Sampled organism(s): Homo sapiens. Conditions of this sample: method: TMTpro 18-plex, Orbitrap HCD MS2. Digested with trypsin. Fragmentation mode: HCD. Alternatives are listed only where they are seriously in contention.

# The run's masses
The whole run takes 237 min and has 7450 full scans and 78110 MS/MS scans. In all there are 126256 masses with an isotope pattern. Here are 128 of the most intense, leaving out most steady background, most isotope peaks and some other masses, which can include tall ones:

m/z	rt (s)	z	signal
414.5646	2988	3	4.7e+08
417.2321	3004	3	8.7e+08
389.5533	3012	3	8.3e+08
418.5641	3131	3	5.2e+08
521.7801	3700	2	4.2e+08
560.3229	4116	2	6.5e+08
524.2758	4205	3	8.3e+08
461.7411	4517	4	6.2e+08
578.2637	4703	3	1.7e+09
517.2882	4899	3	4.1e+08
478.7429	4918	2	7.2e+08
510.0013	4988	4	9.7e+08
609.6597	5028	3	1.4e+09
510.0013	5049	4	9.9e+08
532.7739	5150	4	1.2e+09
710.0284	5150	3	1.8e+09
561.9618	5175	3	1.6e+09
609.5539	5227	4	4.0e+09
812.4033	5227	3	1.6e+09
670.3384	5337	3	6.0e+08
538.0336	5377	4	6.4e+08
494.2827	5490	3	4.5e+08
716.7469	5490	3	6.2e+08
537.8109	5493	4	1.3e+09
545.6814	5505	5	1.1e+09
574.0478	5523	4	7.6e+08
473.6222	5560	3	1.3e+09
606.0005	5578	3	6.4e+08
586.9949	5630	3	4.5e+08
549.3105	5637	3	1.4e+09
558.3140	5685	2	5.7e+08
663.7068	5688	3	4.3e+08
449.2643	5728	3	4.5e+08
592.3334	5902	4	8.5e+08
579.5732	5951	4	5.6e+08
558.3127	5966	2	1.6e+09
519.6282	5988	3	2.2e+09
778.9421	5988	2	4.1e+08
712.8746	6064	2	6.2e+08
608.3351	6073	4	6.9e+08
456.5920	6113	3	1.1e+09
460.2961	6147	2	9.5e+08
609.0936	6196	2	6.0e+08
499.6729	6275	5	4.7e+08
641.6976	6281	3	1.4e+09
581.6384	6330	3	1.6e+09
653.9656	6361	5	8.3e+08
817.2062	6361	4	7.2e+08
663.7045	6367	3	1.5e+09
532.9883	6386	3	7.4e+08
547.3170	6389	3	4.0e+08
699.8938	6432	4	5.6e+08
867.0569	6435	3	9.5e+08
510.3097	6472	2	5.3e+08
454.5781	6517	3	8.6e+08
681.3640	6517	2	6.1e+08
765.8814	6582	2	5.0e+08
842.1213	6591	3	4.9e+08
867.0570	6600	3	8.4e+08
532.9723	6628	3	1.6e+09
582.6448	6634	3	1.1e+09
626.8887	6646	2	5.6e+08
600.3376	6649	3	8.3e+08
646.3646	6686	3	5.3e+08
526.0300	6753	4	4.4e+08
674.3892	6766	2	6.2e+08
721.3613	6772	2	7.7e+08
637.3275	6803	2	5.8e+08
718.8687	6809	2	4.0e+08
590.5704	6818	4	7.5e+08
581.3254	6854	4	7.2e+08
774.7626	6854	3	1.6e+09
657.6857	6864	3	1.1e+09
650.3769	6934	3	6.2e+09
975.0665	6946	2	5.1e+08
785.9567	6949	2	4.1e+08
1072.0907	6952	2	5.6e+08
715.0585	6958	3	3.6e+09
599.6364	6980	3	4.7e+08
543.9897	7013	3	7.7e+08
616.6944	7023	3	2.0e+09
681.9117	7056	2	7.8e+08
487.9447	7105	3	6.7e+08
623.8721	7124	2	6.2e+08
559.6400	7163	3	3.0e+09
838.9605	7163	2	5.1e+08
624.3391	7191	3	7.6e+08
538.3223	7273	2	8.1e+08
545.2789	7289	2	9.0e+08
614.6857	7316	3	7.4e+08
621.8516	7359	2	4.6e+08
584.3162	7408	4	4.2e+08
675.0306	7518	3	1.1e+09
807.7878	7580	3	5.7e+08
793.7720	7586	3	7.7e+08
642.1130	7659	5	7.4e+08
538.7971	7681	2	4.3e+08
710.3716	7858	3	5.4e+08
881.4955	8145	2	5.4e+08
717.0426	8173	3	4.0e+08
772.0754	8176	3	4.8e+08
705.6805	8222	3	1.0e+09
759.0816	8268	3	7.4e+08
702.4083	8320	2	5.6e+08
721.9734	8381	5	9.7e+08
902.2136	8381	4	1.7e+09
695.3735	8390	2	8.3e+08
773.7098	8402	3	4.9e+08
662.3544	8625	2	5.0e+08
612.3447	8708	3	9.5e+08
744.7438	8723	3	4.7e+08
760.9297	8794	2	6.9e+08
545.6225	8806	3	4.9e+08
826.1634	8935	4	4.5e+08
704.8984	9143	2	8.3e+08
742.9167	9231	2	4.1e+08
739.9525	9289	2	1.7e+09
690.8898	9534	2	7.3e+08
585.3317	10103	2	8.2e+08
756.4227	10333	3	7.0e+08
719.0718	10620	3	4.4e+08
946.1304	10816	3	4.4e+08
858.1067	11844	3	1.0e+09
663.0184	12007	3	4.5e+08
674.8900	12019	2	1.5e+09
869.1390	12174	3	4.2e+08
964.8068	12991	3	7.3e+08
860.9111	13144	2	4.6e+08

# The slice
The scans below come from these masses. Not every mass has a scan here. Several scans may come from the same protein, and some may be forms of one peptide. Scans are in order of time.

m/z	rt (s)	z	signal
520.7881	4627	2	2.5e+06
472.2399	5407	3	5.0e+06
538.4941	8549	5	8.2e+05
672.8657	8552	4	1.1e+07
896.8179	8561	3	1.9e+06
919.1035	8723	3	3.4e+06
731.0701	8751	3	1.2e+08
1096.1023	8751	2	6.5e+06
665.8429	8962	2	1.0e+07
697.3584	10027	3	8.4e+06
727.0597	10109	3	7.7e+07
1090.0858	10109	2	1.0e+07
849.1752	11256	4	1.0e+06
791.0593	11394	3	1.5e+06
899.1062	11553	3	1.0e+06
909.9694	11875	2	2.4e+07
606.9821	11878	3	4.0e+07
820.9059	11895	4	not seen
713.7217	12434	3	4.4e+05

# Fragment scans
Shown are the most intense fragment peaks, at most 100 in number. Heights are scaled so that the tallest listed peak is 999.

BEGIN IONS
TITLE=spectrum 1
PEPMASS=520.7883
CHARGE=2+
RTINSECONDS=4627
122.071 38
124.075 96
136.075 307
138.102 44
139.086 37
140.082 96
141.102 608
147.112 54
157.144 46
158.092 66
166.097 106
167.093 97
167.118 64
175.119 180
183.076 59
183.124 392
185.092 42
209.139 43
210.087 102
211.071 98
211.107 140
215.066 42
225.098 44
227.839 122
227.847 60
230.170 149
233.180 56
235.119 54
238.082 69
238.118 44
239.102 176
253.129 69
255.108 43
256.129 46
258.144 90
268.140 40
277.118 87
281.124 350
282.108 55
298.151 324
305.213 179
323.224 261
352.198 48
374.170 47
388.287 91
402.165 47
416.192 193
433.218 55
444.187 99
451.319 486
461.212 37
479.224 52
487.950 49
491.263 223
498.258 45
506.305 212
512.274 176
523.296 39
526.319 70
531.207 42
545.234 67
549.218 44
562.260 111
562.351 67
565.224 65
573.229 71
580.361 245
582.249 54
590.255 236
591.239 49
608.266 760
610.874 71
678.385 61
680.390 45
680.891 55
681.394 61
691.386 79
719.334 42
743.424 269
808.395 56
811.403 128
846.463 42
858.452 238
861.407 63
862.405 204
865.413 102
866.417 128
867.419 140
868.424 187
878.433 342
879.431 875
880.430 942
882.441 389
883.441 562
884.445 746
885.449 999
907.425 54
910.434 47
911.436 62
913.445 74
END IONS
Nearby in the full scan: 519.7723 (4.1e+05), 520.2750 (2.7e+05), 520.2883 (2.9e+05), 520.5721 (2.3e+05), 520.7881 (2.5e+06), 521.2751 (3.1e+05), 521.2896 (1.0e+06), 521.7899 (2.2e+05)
Ion assignments: nothing assigned
Rank 1: unknown

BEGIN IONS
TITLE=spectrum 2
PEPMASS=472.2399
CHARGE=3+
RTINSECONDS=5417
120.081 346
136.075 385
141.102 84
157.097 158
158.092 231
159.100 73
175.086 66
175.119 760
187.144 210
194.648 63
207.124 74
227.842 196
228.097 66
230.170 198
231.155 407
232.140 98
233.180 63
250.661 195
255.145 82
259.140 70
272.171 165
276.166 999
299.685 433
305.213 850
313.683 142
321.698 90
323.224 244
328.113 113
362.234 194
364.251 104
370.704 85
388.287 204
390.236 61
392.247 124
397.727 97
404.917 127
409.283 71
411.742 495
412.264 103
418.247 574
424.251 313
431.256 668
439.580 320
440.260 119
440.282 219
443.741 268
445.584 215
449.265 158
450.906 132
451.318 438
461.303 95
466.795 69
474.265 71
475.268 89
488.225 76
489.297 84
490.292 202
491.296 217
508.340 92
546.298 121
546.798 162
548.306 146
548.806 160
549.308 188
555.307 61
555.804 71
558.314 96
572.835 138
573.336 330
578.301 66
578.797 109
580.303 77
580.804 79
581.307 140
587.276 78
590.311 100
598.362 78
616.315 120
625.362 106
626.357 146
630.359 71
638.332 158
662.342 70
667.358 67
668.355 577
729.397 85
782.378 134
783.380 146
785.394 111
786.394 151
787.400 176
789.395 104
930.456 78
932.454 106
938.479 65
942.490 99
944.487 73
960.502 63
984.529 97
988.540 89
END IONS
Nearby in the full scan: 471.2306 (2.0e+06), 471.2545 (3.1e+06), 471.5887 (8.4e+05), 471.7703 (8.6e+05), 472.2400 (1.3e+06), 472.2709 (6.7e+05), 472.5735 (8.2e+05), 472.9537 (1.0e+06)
Ion assignments: nothing assigned
Rank 1: no peptide assigned

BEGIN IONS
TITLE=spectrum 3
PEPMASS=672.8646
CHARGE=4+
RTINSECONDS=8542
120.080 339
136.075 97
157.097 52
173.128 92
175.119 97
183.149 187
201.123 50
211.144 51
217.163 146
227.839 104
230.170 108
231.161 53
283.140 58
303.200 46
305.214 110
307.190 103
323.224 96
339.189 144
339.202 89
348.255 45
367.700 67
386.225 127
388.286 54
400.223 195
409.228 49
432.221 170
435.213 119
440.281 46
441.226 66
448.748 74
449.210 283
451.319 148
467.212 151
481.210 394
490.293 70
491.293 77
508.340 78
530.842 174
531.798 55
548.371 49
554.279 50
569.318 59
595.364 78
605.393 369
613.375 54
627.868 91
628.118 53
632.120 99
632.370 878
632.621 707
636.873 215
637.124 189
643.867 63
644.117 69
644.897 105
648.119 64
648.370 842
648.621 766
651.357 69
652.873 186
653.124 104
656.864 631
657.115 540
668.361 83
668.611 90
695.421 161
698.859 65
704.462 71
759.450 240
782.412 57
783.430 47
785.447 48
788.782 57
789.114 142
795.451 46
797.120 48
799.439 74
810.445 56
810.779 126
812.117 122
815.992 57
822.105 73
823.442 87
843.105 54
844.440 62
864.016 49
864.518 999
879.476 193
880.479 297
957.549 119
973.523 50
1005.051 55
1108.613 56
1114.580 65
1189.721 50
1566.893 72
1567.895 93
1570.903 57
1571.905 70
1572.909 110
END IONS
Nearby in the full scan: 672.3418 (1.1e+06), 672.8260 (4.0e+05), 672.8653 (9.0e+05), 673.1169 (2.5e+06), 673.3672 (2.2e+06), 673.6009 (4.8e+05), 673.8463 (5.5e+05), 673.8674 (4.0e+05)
Ion assignments:
y1 +K(tmtpro): 451.319
y2 +G: 508.340
y3 +P: 605.393
y3++: 303.200
y4 +V: 704.462
y7++ +SIR: 530.842
y8 +E: 1189.721
y8++: 595.364
y9++ +V: 644.897
y10++ +T: 695.421
y11++ +Q: 759.450
y12++ +I: 815.992
y13++ +P: 864.518
y15++ +GE: 957.549
b1++ +(tmtpro)-R: 231.161
b5++: 481.210
b3-H3PO4++: 339.189
b4-H3PO4++: 367.700
b5-H3PO4++: 432.221
prec-H3PO4++++: 648.370
prec-CH4SO++++: 656.864
prec-H2O++++: 668.361
prec-NH3++++: 668.611
internal PIQ: 339.202
cleaved tag: 305.214
prec-H3PO4++++ isotope: 648.621
prec-CH4SO++++ isotope: 657.115
Rank 1: (tmtpro)-RM(ox)S(ph)GEPIQTVESIRVPGK(tmtpro) - 99%

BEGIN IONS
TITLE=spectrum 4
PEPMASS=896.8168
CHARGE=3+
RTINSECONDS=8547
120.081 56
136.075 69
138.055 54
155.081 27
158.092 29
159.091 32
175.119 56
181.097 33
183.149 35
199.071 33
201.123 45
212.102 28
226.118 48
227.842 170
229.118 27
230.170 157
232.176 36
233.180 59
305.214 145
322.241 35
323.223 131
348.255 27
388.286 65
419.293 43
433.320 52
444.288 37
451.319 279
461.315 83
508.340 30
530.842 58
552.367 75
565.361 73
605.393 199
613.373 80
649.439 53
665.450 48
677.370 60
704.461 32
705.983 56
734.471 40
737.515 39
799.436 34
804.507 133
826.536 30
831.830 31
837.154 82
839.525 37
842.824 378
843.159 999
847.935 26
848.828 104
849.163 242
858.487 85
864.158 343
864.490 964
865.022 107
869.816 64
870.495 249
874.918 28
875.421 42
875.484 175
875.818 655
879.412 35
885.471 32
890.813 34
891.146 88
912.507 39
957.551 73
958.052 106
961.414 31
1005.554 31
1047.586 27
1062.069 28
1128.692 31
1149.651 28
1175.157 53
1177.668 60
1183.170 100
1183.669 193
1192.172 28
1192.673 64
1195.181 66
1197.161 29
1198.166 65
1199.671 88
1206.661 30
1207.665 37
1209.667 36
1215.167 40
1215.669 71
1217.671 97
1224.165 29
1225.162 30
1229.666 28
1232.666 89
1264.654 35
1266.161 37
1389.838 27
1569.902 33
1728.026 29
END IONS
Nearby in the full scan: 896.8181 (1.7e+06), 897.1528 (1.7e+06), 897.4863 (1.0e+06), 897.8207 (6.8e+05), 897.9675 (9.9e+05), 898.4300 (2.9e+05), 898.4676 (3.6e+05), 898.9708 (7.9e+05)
The same neutral mass as scan 3, at another charge and at about the same time. The peaks in common include scan 3's y1, y2, y3, y4, y7++ and y15++.
Ion assignments:
y1 +K(tmtpro): 451.319
y2 +G: 508.340
y3 +P: 605.393
y4 +V: 704.461
y7++ +SIR: 530.842
y10 +TVE: 1389.838
y13 +PIQ: 1728.026
y15++ +GE: 957.551
b1 +(tmtpro)-R: 461.315
b5: 961.414
b3-H3PO4: 677.370
a1: 433.320
prec-H3PO4+++: 864.158
prec-CH4SO+++: 875.484
prec-H2O+++: 890.813
prec-NH3+++: 891.146
cleaved tag: 305.214
prec-H3PO4+++ isotope: 864.490
y15++ isotope: 958.052
Rank 1: (tmtpro)-RM(ox)S(ph)GEPIQTVESIRVPGK(tmtpro) - 90%

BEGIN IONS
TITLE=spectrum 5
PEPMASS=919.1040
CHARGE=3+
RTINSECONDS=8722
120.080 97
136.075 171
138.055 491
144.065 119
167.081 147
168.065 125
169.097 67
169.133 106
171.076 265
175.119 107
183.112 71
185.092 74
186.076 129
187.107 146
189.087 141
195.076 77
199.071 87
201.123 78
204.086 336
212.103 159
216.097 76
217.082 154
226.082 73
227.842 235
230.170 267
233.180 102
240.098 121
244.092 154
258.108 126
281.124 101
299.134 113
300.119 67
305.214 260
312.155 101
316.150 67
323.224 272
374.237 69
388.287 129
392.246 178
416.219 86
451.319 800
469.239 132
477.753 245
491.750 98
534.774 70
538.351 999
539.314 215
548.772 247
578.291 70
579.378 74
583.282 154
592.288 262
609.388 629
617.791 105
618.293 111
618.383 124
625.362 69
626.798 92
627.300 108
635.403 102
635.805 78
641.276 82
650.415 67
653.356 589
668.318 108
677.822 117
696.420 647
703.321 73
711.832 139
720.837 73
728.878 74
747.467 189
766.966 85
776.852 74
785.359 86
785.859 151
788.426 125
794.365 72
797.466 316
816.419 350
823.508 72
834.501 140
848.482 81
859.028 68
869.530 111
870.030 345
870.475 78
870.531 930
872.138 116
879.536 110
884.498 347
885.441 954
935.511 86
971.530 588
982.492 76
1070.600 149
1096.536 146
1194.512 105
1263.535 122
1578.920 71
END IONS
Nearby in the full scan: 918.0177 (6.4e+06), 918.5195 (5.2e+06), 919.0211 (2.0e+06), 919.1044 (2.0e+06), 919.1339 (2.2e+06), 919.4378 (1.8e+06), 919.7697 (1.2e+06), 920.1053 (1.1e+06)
Ion assignments:
y1 +K(tmtpro): 451.319
y2 +S: 538.351
y3 +A: 609.388
y4 +S: 696.420
y5 +T: 797.466
y6 +S: 884.498
y7 +S: 971.530
y8 +V: 1070.600
b1 +(tmtpro)-S: 392.246
b2 +F: 539.314
b3 +N: 653.356
b4 +Y: 816.419
b7 +S(ph)PN: 1194.512
y7-NH3++: 477.753
y12-H2O++: 728.878
b5-H3PO4: 885.441
b6-H3PO4: 982.492
b7-H3PO4: 1096.536
b8-H2O: 1263.535
a3: 625.362
a4: 788.426
internal VS-H2O: 169.097
internal ST-H2O: 171.076
internal VS: 187.107
internal ST: 189.087
internal SE-H2O: 199.071
internal PN: 212.103
internal SE: 217.082
internal PNS-H2O: 281.124
internal PNS: 299.134
internal SEV: 316.150
imm(F): 120.080
imm(Y): 136.075
cleaved tag: 305.214
Rank 1: (tmtpro)-SFNYS(ph)PNSSTSEVSSTSASK(tmtpro) - 99%

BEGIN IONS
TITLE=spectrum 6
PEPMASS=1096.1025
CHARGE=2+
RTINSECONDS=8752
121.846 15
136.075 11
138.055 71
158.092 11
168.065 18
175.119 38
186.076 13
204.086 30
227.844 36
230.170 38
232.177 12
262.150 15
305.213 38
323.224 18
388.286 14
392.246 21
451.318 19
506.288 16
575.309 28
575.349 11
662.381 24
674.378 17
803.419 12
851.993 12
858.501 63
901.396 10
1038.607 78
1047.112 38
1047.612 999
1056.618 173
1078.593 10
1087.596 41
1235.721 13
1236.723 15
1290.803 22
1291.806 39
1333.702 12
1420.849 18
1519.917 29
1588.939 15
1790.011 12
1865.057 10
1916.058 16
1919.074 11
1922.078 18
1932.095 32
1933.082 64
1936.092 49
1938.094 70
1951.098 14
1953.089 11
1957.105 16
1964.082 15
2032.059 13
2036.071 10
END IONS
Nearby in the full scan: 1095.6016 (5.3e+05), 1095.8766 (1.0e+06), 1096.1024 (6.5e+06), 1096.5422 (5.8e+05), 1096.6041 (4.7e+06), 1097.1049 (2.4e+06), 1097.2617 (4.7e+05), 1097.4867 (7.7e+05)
Ion assignments:
y1 +R: 175.119
y2 +S: 262.150
y5 +SIL: 575.349
y6 +S: 662.381
y8 +PV: 858.501
y9 +K(tmtpro): 1290.803
b1 +(tmtpro)-S: 392.246
b2 +N: 506.288
b5 +S(ph)VE: 901.396
b6 +K(tmtpro): 1333.702
y1-NH3: 158.092
b3-H3PO4: 575.309
b4-H3PO4: 674.378
b5-H3PO4: 803.419
b6-H3PO4: 1235.721
prec-H3PO4++: 1047.112
prec-NH3++: 1087.596
cleaved tag: 305.213
b6-H3PO4 isotope: 1236.723
Rank 1: (tmtpro)-SNS(ph)VEK(tmtpro)PVSSILSR - 99%

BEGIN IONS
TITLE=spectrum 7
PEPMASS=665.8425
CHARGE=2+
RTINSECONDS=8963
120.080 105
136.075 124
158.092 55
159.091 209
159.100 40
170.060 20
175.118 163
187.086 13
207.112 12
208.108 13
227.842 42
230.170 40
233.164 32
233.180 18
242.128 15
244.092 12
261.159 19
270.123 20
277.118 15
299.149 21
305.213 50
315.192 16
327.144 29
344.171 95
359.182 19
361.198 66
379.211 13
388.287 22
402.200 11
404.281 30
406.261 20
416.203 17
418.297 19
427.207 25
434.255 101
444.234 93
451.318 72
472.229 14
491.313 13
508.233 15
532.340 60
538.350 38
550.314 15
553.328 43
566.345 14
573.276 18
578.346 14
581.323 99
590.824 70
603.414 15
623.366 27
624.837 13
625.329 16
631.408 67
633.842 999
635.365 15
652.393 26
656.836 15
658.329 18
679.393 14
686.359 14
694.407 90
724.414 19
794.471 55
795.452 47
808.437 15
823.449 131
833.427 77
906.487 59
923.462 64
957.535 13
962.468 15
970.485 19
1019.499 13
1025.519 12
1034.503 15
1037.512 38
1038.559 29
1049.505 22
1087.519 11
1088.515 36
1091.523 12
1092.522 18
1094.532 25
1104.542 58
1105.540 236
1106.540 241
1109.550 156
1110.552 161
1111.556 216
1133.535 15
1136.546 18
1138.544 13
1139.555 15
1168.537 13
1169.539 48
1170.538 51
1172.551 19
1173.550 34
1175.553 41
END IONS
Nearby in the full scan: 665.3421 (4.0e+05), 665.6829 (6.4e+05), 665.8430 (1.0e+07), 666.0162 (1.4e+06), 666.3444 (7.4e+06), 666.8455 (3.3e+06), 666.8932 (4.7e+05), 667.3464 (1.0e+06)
Ion assignments:
y1 +R: 175.118
y2 +W: 361.198
y3 +M(ox): 508.233
b1 +(tmtpro)-E: 434.255
b2 +F: 581.323
b3 +I: 694.407
b4 +E: 823.449
b5 +M(ox): 970.485
y1-NH3: 158.092
y2-NH3: 344.171
y3-CH4SO: 444.234
y4-CH4SO: 573.276
y5-CH4SO: 686.359
y6-CH4SO: 833.427
b5-CH4SO: 906.487
b6-H2O: 1138.544
a1: 406.261
a2: 553.328
a4: 795.452
prec-CH4SO++: 633.842
prec-H2O++: 656.836
imm(F): 120.080
imm(W): 159.091
cleaved tag: 305.213
b6-H2O isotope: 1139.555
Rank 1: (tmtpro)-EFIEM(ox)WR - 99%
Further peaks fit a co-eluting peptide: (tmtpro)-VSSTEDWSFNSK(tmtpro) (3+, m/z 665.68): y1 451.318, b2 491.313, y2 538.350, b3 578.346, y3 652.393, b4 679.393, b5 808.437, b6 923.462

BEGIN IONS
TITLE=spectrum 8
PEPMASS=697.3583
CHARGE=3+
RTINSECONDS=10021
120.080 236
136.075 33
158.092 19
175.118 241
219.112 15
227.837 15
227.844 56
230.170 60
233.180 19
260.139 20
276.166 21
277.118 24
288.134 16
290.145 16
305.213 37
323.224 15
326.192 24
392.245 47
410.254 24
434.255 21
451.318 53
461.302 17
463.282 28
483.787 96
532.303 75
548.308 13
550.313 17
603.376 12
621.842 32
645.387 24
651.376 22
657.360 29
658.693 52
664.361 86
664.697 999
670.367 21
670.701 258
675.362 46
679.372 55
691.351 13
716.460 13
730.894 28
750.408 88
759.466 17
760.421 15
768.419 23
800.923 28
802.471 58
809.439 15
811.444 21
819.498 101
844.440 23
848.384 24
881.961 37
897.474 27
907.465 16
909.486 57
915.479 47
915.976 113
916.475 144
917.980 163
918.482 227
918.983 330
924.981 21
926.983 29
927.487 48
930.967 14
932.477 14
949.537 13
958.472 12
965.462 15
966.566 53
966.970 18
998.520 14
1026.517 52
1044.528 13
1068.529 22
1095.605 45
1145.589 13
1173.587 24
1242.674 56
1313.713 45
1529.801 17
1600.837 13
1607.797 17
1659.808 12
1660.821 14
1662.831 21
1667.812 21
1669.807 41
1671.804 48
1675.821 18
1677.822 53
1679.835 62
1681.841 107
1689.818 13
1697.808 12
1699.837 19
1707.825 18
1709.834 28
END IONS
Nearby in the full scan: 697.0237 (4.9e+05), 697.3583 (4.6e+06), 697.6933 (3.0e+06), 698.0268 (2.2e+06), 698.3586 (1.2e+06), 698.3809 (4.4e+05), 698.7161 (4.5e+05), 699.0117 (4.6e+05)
Ion assignments:
y1 +R: 175.118
y2 +D: 290.145
y4 +PK(tmtpro): 819.498
y4++: 410.254
y5 +F: 966.566
y5++: 483.787
y6 +E: 1095.605
y6++: 548.308
y7 +F: 1242.674
y7++: 621.842
y8 +A: 1313.713
y8++: 657.360
y9++ +F: 730.894
b1 +(tmtpro)-S: 392.245
b2 +A: 463.282
b5 +S(ph)FA: 848.384
b11++: 958.472
y1-NH3: 158.092
y4-NH3: 802.471
y5-NH3: 949.537
y10-H3PO4: 1529.801
y11-H3PO4: 1600.837
y11-H3PO4++: 800.923
b3-H3PO4: 532.303
b4-H3PO4: 679.372
b5-H3PO4: 750.408
b6-H3PO4: 897.474
b7-H3PO4: 1026.517
b8-H3PO4: 1173.587
b11-H3PO4++: 909.486
prec-H3PO4+++: 664.697
prec-H2O+++: 691.351
internal FA: 219.112
internal FE: 277.118
internal PK(tmtpro)D: 645.387
imm(F): 120.080
cleaved tag: 305.213
Rank 1: (tmtpro)-SAS(ph)FAFEFPK(tmtpro)DR - 99%

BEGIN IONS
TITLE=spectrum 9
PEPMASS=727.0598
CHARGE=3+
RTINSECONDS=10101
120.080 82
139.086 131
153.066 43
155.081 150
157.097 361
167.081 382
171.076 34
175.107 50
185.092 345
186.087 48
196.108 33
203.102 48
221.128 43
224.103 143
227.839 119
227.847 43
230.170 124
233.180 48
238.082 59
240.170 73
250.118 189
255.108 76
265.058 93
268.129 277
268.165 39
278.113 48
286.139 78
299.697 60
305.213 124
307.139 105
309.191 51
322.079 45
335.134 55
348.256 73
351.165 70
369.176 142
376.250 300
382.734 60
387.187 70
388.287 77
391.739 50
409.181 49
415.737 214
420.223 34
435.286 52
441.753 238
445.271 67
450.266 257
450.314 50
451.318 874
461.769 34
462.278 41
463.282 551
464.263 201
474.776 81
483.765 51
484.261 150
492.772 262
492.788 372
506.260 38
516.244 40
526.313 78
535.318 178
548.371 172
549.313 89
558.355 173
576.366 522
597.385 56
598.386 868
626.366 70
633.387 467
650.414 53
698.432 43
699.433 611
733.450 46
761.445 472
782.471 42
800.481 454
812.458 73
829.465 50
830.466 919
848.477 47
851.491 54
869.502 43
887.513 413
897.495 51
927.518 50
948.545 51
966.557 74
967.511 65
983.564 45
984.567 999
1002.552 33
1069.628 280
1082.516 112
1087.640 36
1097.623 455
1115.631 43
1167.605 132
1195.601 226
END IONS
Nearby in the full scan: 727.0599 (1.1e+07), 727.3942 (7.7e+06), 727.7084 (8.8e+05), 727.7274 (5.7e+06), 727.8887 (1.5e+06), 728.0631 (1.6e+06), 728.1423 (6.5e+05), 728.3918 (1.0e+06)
Ion assignments:
y1 +K(tmtpro): 451.318
y2 +F: 598.386
y2++: 299.697
y3 +T: 699.433
y4 +T: 800.481
y5 +S: 887.513
y6 +P: 984.567
y6++: 492.788
y9++ +PGL: 626.366
b1 +(tmtpro)-A: 376.250
b2 +S: 463.282
b3 +I: 576.366
b4 +G: 633.387
b5 +Q: 761.445
b8 +S(ph)PG: 1082.516
b9 +L: 1195.601
y4-H2O: 782.471
y4-H2O++: 391.739
y5-H2O: 869.502
y6-H2O: 966.557
b2-H2O: 445.271
b3-H2O: 558.355
b6-H3PO4: 830.466
b7-H3PO4: 927.518
b9-H3PO4: 1097.623
a1: 348.256
a2: 435.286
a3: 548.371
a5: 733.450
a9: 1167.605
internal PG: 155.081
internal PS-CO: 157.097
internal PS-H2O: 167.081
internal TT-CO: 175.107
internal PS: 185.092
internal GQ: 186.087
internal TT: 203.102
internal S(ph)P: 265.058
internal PST-H2O: 268.129
internal PGL: 268.165
internal PST: 286.139
internal S(ph)PG: 322.079
internal PSTT: 387.187
imm(F): 120.080
cleaved tag: 305.213
Rank 1: (tmtpro)-ASIGQS(ph)PGLPSTTFK(tmtpro) - 99%

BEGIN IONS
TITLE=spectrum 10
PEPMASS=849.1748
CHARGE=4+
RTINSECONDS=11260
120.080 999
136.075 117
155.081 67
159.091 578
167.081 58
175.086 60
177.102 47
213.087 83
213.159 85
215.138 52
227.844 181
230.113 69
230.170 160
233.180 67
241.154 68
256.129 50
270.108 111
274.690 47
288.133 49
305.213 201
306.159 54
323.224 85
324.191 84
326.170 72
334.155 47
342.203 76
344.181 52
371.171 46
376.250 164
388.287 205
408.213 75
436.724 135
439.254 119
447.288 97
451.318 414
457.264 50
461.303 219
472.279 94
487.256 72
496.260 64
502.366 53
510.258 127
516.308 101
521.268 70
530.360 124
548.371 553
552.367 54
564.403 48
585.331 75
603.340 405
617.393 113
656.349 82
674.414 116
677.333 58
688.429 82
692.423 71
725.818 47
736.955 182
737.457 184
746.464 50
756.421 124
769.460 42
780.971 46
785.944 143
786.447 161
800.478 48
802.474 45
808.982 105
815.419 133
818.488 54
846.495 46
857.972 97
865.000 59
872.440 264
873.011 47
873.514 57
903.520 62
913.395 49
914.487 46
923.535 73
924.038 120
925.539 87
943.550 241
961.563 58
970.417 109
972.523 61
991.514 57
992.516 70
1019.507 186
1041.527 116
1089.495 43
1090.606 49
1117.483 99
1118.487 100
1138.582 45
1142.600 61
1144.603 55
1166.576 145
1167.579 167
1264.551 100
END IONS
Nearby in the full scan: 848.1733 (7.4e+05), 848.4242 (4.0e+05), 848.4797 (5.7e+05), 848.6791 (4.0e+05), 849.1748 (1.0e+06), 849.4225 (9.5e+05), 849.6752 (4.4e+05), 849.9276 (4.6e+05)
Ion assignments:
y1 +K(tmtpro): 451.318
y2 +P: 548.371
y2++: 274.690
y7: 1041.527
y7++: 521.268
y9++ +PK(tmtpro): 785.944
y11++ +GS: 857.972
y13++ +TQ: 972.523
b1 +(tmtpro)-A: 376.250
b2 +A: 447.288
b6: 913.395
b7 +G: 970.417
b8 +F: 1117.483
b9 +F: 1264.551
y2-H2O: 530.360
y3-H3PO4: 617.393
y4-H3PO4: 688.429
y6-H3PO4: 846.495
y7-H3PO4: 943.550
y7-H3PO4++: 472.279
y9-H3PO4++: 736.955
y11-H3PO4++: 808.982
y12-H3PO4++: 873.011
y13-H3PO4++: 923.535
b3-H2O: 516.308
b4-H3PO4: 603.340
b6-H3PO4: 815.419
b7-H3PO4: 872.440
b8-H3PO4: 1019.507
b9-H3PO4: 1166.576
a8: 1089.495
internal PG: 155.081
internal PD: 213.087
internal TQ: 230.113
internal PGT: 256.129
internal PDG: 270.108
internal WT: 288.133
internal FW-CO: 306.159
internal FW: 334.155
internal GSPK(tmtpro): 674.414
imm(F): 120.080
imm(W): 159.091
cleaved tag: 305.213
y9-H3PO4++ isotope: 737.457
y9++ isotope: 786.447
y12-H3PO4++ isotope: 873.514
y13-H3PO4++ isotope: 924.038
b8 isotope: 1118.487
b9-H3PO4 isotope: 1167.579
Rank 1: (tmtpro)-AASS(ph)PDGFFWTQGSPK(tmtpro)PGTAS(ph)PK(tmtpro) - 55%; or (tmtpro)-AAS(ph)SPDGFFWTQGSPK(tmtpro)PGTAS(ph)PK(tmtpro) - 40%
The site of the modification is ambiguous.

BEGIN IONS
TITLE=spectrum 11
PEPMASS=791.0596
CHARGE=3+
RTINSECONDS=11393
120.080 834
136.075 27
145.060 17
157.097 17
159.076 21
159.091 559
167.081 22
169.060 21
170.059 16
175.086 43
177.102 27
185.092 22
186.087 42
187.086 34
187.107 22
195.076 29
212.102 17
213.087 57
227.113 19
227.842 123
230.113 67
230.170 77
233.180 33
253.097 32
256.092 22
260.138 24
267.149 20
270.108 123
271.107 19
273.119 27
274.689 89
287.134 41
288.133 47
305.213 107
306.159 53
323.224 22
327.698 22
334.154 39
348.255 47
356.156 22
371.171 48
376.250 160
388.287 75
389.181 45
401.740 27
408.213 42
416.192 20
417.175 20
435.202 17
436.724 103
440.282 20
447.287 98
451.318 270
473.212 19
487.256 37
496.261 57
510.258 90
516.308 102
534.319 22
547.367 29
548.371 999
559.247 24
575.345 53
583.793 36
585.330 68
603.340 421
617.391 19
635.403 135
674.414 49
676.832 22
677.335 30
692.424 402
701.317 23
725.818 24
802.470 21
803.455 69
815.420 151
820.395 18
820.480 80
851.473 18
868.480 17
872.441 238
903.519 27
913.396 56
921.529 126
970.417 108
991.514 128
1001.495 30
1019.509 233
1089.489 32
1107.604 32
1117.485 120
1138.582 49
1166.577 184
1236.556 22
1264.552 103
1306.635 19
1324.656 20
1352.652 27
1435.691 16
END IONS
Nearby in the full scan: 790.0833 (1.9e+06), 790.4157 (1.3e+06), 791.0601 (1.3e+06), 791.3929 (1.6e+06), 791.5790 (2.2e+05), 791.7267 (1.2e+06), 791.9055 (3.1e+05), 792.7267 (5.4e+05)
Ion assignments:
y1 +K(tmtpro): 451.318
y2 +P: 548.371
y2++: 274.689
y3 +S: 635.403
y4 +G: 692.424
y5 +Q: 820.480
y6 +T: 921.529
y7 +W: 1107.604
b1 +(tmtpro)-A: 376.250
b2 +A: 447.287
b3 +S: 534.319
b4 +S(ph): 701.317
b6 +PD: 913.396
b7 +G: 970.417
b8 +F: 1117.485
b9 +F: 1264.552
y3-H2O: 617.391
y4-H2O: 674.414
y5-H2O: 802.470
y5-NH3: 803.455
y5-H2O++: 401.740
y6-H2O: 903.519
b3-H2O: 516.308
b4-H3PO4: 603.340
b6-H3PO4: 815.420
b7-H3PO4: 872.441
b8-H3PO4: 1019.509
b9-H3PO4: 1166.577
b10-H3PO4: 1352.652
a1: 348.255
a8: 1089.489
a9: 1236.556
internal GS: 145.060
internal SP-CO: 157.097
internal AS: 159.076
internal SP-H2O: 167.081
internal SP: 185.092
internal QG: 186.087
internal TQ-H2O: 212.102
internal PD: 213.087
internal TQ: 230.113
internal WT-CO: 260.138
internal PDG: 270.108
internal QGS: 273.119
internal TQG: 287.134
internal WT: 288.133
internal FW-CO: 306.159
internal FW: 334.154
internal WTQ: 416.192
internal PDGF: 417.175
internal FWT: 435.202
internal WTQG: 473.212
imm(F): 120.080
imm(W): 159.091
cleaved tag: 305.213
Rank 1: (tmtpro)-AASS(ph)PDGFFWTQGSPK(tmtpro) - 95%

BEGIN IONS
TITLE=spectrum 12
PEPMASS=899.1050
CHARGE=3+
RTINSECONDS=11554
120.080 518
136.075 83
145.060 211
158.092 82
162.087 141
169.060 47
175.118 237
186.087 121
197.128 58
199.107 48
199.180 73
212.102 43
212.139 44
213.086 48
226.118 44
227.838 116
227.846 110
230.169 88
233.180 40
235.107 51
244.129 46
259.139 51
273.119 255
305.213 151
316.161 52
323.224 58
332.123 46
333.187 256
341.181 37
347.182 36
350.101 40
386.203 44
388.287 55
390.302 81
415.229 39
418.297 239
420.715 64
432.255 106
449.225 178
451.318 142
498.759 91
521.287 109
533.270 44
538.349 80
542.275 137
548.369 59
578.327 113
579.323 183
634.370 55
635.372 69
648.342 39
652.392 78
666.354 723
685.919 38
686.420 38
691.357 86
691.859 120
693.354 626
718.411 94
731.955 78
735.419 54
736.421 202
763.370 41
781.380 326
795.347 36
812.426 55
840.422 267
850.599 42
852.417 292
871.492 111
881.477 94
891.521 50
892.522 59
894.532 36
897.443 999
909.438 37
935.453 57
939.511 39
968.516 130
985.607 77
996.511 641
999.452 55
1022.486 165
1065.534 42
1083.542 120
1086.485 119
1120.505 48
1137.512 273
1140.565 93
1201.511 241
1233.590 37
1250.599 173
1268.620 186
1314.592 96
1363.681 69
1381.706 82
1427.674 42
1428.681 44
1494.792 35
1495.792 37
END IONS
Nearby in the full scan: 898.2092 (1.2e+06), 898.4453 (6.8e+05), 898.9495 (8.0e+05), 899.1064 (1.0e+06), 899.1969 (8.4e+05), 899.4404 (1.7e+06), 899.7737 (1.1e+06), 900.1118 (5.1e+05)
Ion assignments:
y1 +R: 175.118
y3 +GT: 333.187
y4 +V: 432.255
y5 +F: 579.323
y6 +S: 666.354
y7 +N(deam): 781.380
y8 +A: 852.417
y9 +M(ox): 999.452
y10 +S: 1086.485
y11 +D: 1201.511
y12 +I: 1314.592
y13 +L: 1427.674
b1 +(tmtpro)-L: 418.297
b2 +C(cam): 578.327
b3 +D: 693.354
b4 +F: 840.422
b5 +G: 897.443
b6 +V: 996.511
b7 +S: 1083.542
b8 +G: 1140.565
b9 +Q: 1268.620
b10 +L: 1381.706
b11 +I: 1494.792
y1-NH3: 158.092
y2-NH3: 259.139
y3-NH3: 316.161
y4-NH3: 415.229
y6-H2O: 648.342
y7-H2O: 763.370
y9-CH4SO: 935.453
y10-CH4SO: 1022.486
y11-CH4SO: 1137.512
y12-CH4SO: 1250.599
y13-CH4SO: 1363.681
b7-H2O: 1065.534
a1: 390.302
a4: 812.426
a6: 968.516
internal SG: 145.060
internal GQ: 186.087
internal GVS-H2O: 226.118
internal SF: 235.107
internal GVS: 244.129
internal SGQ: 273.119
internal DSM(ox): 350.101
internal SGQL: 386.203
imm(F): 120.080
cleaved tag: 305.213
y13 isotope: 1428.681
b11 isotope: 1495.792
Rank 1: (tmtpro)-LC(cam)DFGVSGQLIDSM(ox)AN(deam)SFVGTR - 99%

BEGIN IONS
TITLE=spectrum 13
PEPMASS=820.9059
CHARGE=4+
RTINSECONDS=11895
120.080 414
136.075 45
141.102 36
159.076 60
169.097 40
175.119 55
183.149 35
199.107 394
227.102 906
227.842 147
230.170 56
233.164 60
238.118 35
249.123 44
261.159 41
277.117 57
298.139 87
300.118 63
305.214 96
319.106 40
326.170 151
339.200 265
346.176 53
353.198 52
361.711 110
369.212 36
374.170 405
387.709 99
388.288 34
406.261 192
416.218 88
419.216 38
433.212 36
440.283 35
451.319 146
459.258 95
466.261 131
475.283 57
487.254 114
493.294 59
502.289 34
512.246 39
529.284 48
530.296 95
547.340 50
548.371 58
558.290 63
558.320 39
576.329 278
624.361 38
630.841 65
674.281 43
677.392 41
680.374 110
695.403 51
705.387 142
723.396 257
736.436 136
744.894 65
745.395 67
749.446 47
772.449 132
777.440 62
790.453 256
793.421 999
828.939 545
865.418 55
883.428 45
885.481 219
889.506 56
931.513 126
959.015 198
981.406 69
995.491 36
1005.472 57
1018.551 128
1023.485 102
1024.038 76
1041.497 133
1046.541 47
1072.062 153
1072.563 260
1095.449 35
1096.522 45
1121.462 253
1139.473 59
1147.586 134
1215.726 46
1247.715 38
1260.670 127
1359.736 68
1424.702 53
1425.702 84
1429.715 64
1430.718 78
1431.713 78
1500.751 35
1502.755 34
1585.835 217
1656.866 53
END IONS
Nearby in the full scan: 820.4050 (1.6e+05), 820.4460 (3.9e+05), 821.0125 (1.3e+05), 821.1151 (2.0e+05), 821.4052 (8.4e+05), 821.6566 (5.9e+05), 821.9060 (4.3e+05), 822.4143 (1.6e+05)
Ion assignments: nothing assigned
Rank 1: none found

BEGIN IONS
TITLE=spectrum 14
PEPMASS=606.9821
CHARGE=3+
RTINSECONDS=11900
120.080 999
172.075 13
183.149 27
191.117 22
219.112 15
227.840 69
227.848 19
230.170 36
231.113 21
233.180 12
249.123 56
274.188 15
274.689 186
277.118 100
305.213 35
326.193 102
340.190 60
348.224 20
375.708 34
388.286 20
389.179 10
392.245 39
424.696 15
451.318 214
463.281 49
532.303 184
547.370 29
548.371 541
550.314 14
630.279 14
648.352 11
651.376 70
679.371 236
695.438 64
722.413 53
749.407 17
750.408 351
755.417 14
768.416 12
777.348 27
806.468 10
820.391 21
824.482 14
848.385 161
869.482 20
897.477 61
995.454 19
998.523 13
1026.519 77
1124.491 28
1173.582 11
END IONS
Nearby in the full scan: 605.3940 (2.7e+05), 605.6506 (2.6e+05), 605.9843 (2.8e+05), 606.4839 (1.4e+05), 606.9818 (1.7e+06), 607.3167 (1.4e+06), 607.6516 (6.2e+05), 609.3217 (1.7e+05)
Against scan 8, the neutral mass is about 271.13 Da lighter. The peaks in common include scan 8's b1, b2 and b5. Shifted by that mass, divided by the ion's charge: that scan's y4 to 548.371 (y2 here), y4++ to 274.689 (y2++ here), y5 to 695.438 (y3 here), y5++ to 348.224 (y3++ here), y6 to 824.482 (y4 here).
Ion assignments:
y1 +K(tmtpro): 451.318
y2 +P: 548.371
y2++: 274.689
y3 +F: 695.438
y3++: 348.224
y4 +E: 824.482
b1 +(tmtpro)-S: 392.245
b2 +A: 463.281
b3 +S(ph): 630.279
b4 +F: 777.348
b5 +A: 848.385
b6 +F: 995.454
b7 +E: 1124.491
y4-H2O: 806.468
b3-H3PO4: 532.303
b4-H3PO4: 679.371
b5-H3PO4: 750.408
b6-H3PO4: 897.477
b7-H3PO4: 1026.519
b8-H3PO4: 1173.582
a5: 820.391
internal FA-CO: 191.117
internal FA: 219.112
internal FE-CO: 249.123
internal FE: 277.118
imm(F): 120.080
cleaved tag: 305.213
Rank 1: (tmtpro)-SAS(ph)FAFEFPK(tmtpro) - 99%

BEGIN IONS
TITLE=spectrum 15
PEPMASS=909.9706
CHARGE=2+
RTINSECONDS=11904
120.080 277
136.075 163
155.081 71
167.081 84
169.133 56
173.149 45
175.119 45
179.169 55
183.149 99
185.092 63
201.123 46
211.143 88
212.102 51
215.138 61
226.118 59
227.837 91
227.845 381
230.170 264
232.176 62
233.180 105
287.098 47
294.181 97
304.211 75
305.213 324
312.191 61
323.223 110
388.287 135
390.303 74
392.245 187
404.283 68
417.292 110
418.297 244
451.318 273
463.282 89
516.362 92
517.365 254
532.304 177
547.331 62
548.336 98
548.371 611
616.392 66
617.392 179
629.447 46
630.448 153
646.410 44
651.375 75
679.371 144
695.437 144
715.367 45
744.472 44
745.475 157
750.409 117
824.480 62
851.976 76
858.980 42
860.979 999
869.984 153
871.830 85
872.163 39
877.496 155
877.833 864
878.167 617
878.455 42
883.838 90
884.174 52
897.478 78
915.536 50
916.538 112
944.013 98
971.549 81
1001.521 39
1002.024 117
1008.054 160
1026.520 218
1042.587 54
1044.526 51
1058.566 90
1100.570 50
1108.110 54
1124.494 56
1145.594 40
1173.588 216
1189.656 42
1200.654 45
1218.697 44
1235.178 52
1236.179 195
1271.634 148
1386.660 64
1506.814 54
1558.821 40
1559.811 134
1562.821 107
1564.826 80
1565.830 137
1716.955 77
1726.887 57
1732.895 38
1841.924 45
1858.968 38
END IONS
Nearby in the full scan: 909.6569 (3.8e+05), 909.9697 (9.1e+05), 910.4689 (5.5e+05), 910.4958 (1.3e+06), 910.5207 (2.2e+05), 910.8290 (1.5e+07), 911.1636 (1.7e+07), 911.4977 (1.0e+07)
The same neutral mass as scan 14, in a different charge state and at about the same time. Recurring here: scan 14's b1, b2, b7, y1, y2, y3 and y4.
Ion assignments:
y1 +K(tmtpro): 451.318
y2 +P: 548.371
y3 +F: 695.437
y4 +E: 824.480
y5 +F: 971.549
y6 +A: 1042.587
y7 +F: 1189.656
b1 +(tmtpro)-S: 392.245
b2 +A: 463.282
b7: 1124.494
b3-H3PO4: 532.304
b4-H3PO4: 679.371
b5-H3PO4: 750.409
b6-H3PO4: 897.478
b7-H3PO4: 1026.520
b8-H3PO4: 1173.588
prec-H3PO4++: 860.979
imm(F): 120.080
cleaved tag: 305.213
Rank 1: (tmtpro)-SAS(ph)FAFEFPK(tmtpro) - 99%

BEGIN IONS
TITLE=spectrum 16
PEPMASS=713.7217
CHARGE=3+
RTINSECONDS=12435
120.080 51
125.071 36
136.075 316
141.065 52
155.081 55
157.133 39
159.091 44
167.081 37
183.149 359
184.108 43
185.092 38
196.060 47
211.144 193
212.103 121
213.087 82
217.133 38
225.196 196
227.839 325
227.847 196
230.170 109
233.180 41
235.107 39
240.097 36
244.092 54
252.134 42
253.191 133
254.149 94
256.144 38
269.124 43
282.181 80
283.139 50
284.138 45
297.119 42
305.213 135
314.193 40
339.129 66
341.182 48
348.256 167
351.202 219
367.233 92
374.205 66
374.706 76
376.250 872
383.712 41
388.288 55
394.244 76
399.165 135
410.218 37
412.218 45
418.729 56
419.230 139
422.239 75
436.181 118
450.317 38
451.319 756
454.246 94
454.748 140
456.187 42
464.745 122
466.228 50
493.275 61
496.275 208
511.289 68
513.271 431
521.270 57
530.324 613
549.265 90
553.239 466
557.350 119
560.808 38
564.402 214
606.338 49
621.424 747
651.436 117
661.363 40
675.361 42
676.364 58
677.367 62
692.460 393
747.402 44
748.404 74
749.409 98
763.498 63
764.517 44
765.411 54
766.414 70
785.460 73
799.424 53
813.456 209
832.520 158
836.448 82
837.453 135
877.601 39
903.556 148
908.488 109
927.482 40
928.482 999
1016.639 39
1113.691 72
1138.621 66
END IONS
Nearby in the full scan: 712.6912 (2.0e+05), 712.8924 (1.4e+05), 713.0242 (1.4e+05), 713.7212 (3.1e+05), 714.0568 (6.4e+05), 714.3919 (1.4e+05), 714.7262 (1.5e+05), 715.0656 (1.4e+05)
Ion assignments:
y1 +K(tmtpro): 451.319
y2 +L: 564.402
y3 +G: 621.424
y4 +A: 692.460
y5 +A: 763.498
y9++: 606.338
b1 +(tmtpro)-A: 376.250
b3 +PG: 530.324
b5 +PW: 813.456
b6 +D: 928.482
b8 +PL: 1138.621
y6-H3PO4: 832.520
y7-H3PO4: 903.556
y8-H3PO4: 1016.639
y9-H3PO4: 1113.691
y9-H3PO4++: 557.350
a1: 348.256
a5: 785.460
internal PG: 155.081
internal PL-CO: 183.149
internal DP-CO: 185.092
internal PL: 211.144
internal DP: 213.087
internal PGP: 252.134
internal PW-CO: 256.144
internal PLA: 282.181
internal PW: 284.138
internal PWD: 399.165
internal GPWD: 456.187
internal PGPWD: 553.239
imm(W): 159.091
cleaved tag: 305.213
Rank 1: (tmtpro)-APGPWDPLAS(ph)AAGLK(tmtpro) - 99%

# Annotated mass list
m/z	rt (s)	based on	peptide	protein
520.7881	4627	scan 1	unknown	-
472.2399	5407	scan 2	unknown	-
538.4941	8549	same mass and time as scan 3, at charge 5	(tmtpro)-RM(ox)S(ph)GEPIQTVESIRVPGK(tmtpro)	RPRD2
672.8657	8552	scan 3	(tmtpro)-RM(ox)S(ph)GEPIQTVESIRVPGK(tmtpro)	RPRD2
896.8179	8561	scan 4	(tmtpro)-RM(ox)S(ph)GEPIQTVESIRVPGK(tmtpro)	RPRD2
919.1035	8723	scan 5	(tmtpro)-SFNYS(ph)PNSSTSEVSSTSASK(tmtpro)	RPRD2
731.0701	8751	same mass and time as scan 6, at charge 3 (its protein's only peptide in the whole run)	(tmtpro)-SNS(ph)VEK(tmtpro)PVSSILSR	EVL (rests on one peptide)
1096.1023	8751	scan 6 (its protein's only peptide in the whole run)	(tmtpro)-SNS(ph)VEK(tmtpro)PVSSILSR	EVL (rests on one peptide)
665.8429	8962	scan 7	(tmtpro)-EFIEM(ox)WR	TRMT10C
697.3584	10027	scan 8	(tmtpro)-SAS(ph)FAFEFPK(tmtpro)DR	PRAG1
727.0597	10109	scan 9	(tmtpro)-ASIGQS(ph)PGLPSTTFK(tmtpro)	RPRD2
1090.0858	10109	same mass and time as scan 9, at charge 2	(tmtpro)-ASIGQS(ph)PGLPSTTFK(tmtpro)	RPRD2
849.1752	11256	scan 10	(tmtpro)-AASS(ph)PDGFFWTQGSPK(tmtpro)PGTAS(ph)PK(tmtpro) (site uncertain)	PRAG1
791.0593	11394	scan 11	(tmtpro)-AASS(ph)PDGFFWTQGSPK(tmtpro)	PRAG1
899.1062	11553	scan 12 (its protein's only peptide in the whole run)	(tmtpro)-LC(cam)DFGVSGQLIDSM(ox)AN(deam)SFVGTR	MAP2K1 (or a close relative) (rests on one peptide)
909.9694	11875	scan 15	(tmtpro)-SAS(ph)FAFEFPK(tmtpro)	PRAG1
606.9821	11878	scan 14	(tmtpro)-SAS(ph)FAFEFPK(tmtpro)	PRAG1
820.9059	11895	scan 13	unknown	-
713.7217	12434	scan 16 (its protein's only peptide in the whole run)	(tmtpro)-APGPWDPLAS(ph)AAGLK(tmtpro)	DNAJB6 (rests on one peptide)

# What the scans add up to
- Scans 3, 4, 5 and 9: 3 peptides of Regulation of nuclear pre-mRNA domain-containing protein 2 (RPRD2, Q5VT52). These scans cover residues 589-623 and 1097-1114 of its 1461 residues.
- Scans 8, 10, 11, 14 and 15: 4 peptides of Inactive tyrosine-protein kinase PRAG1 (PRAG1, Q86YV5). These scans cover residues 694-705 and 824-846 of its 1406 residues.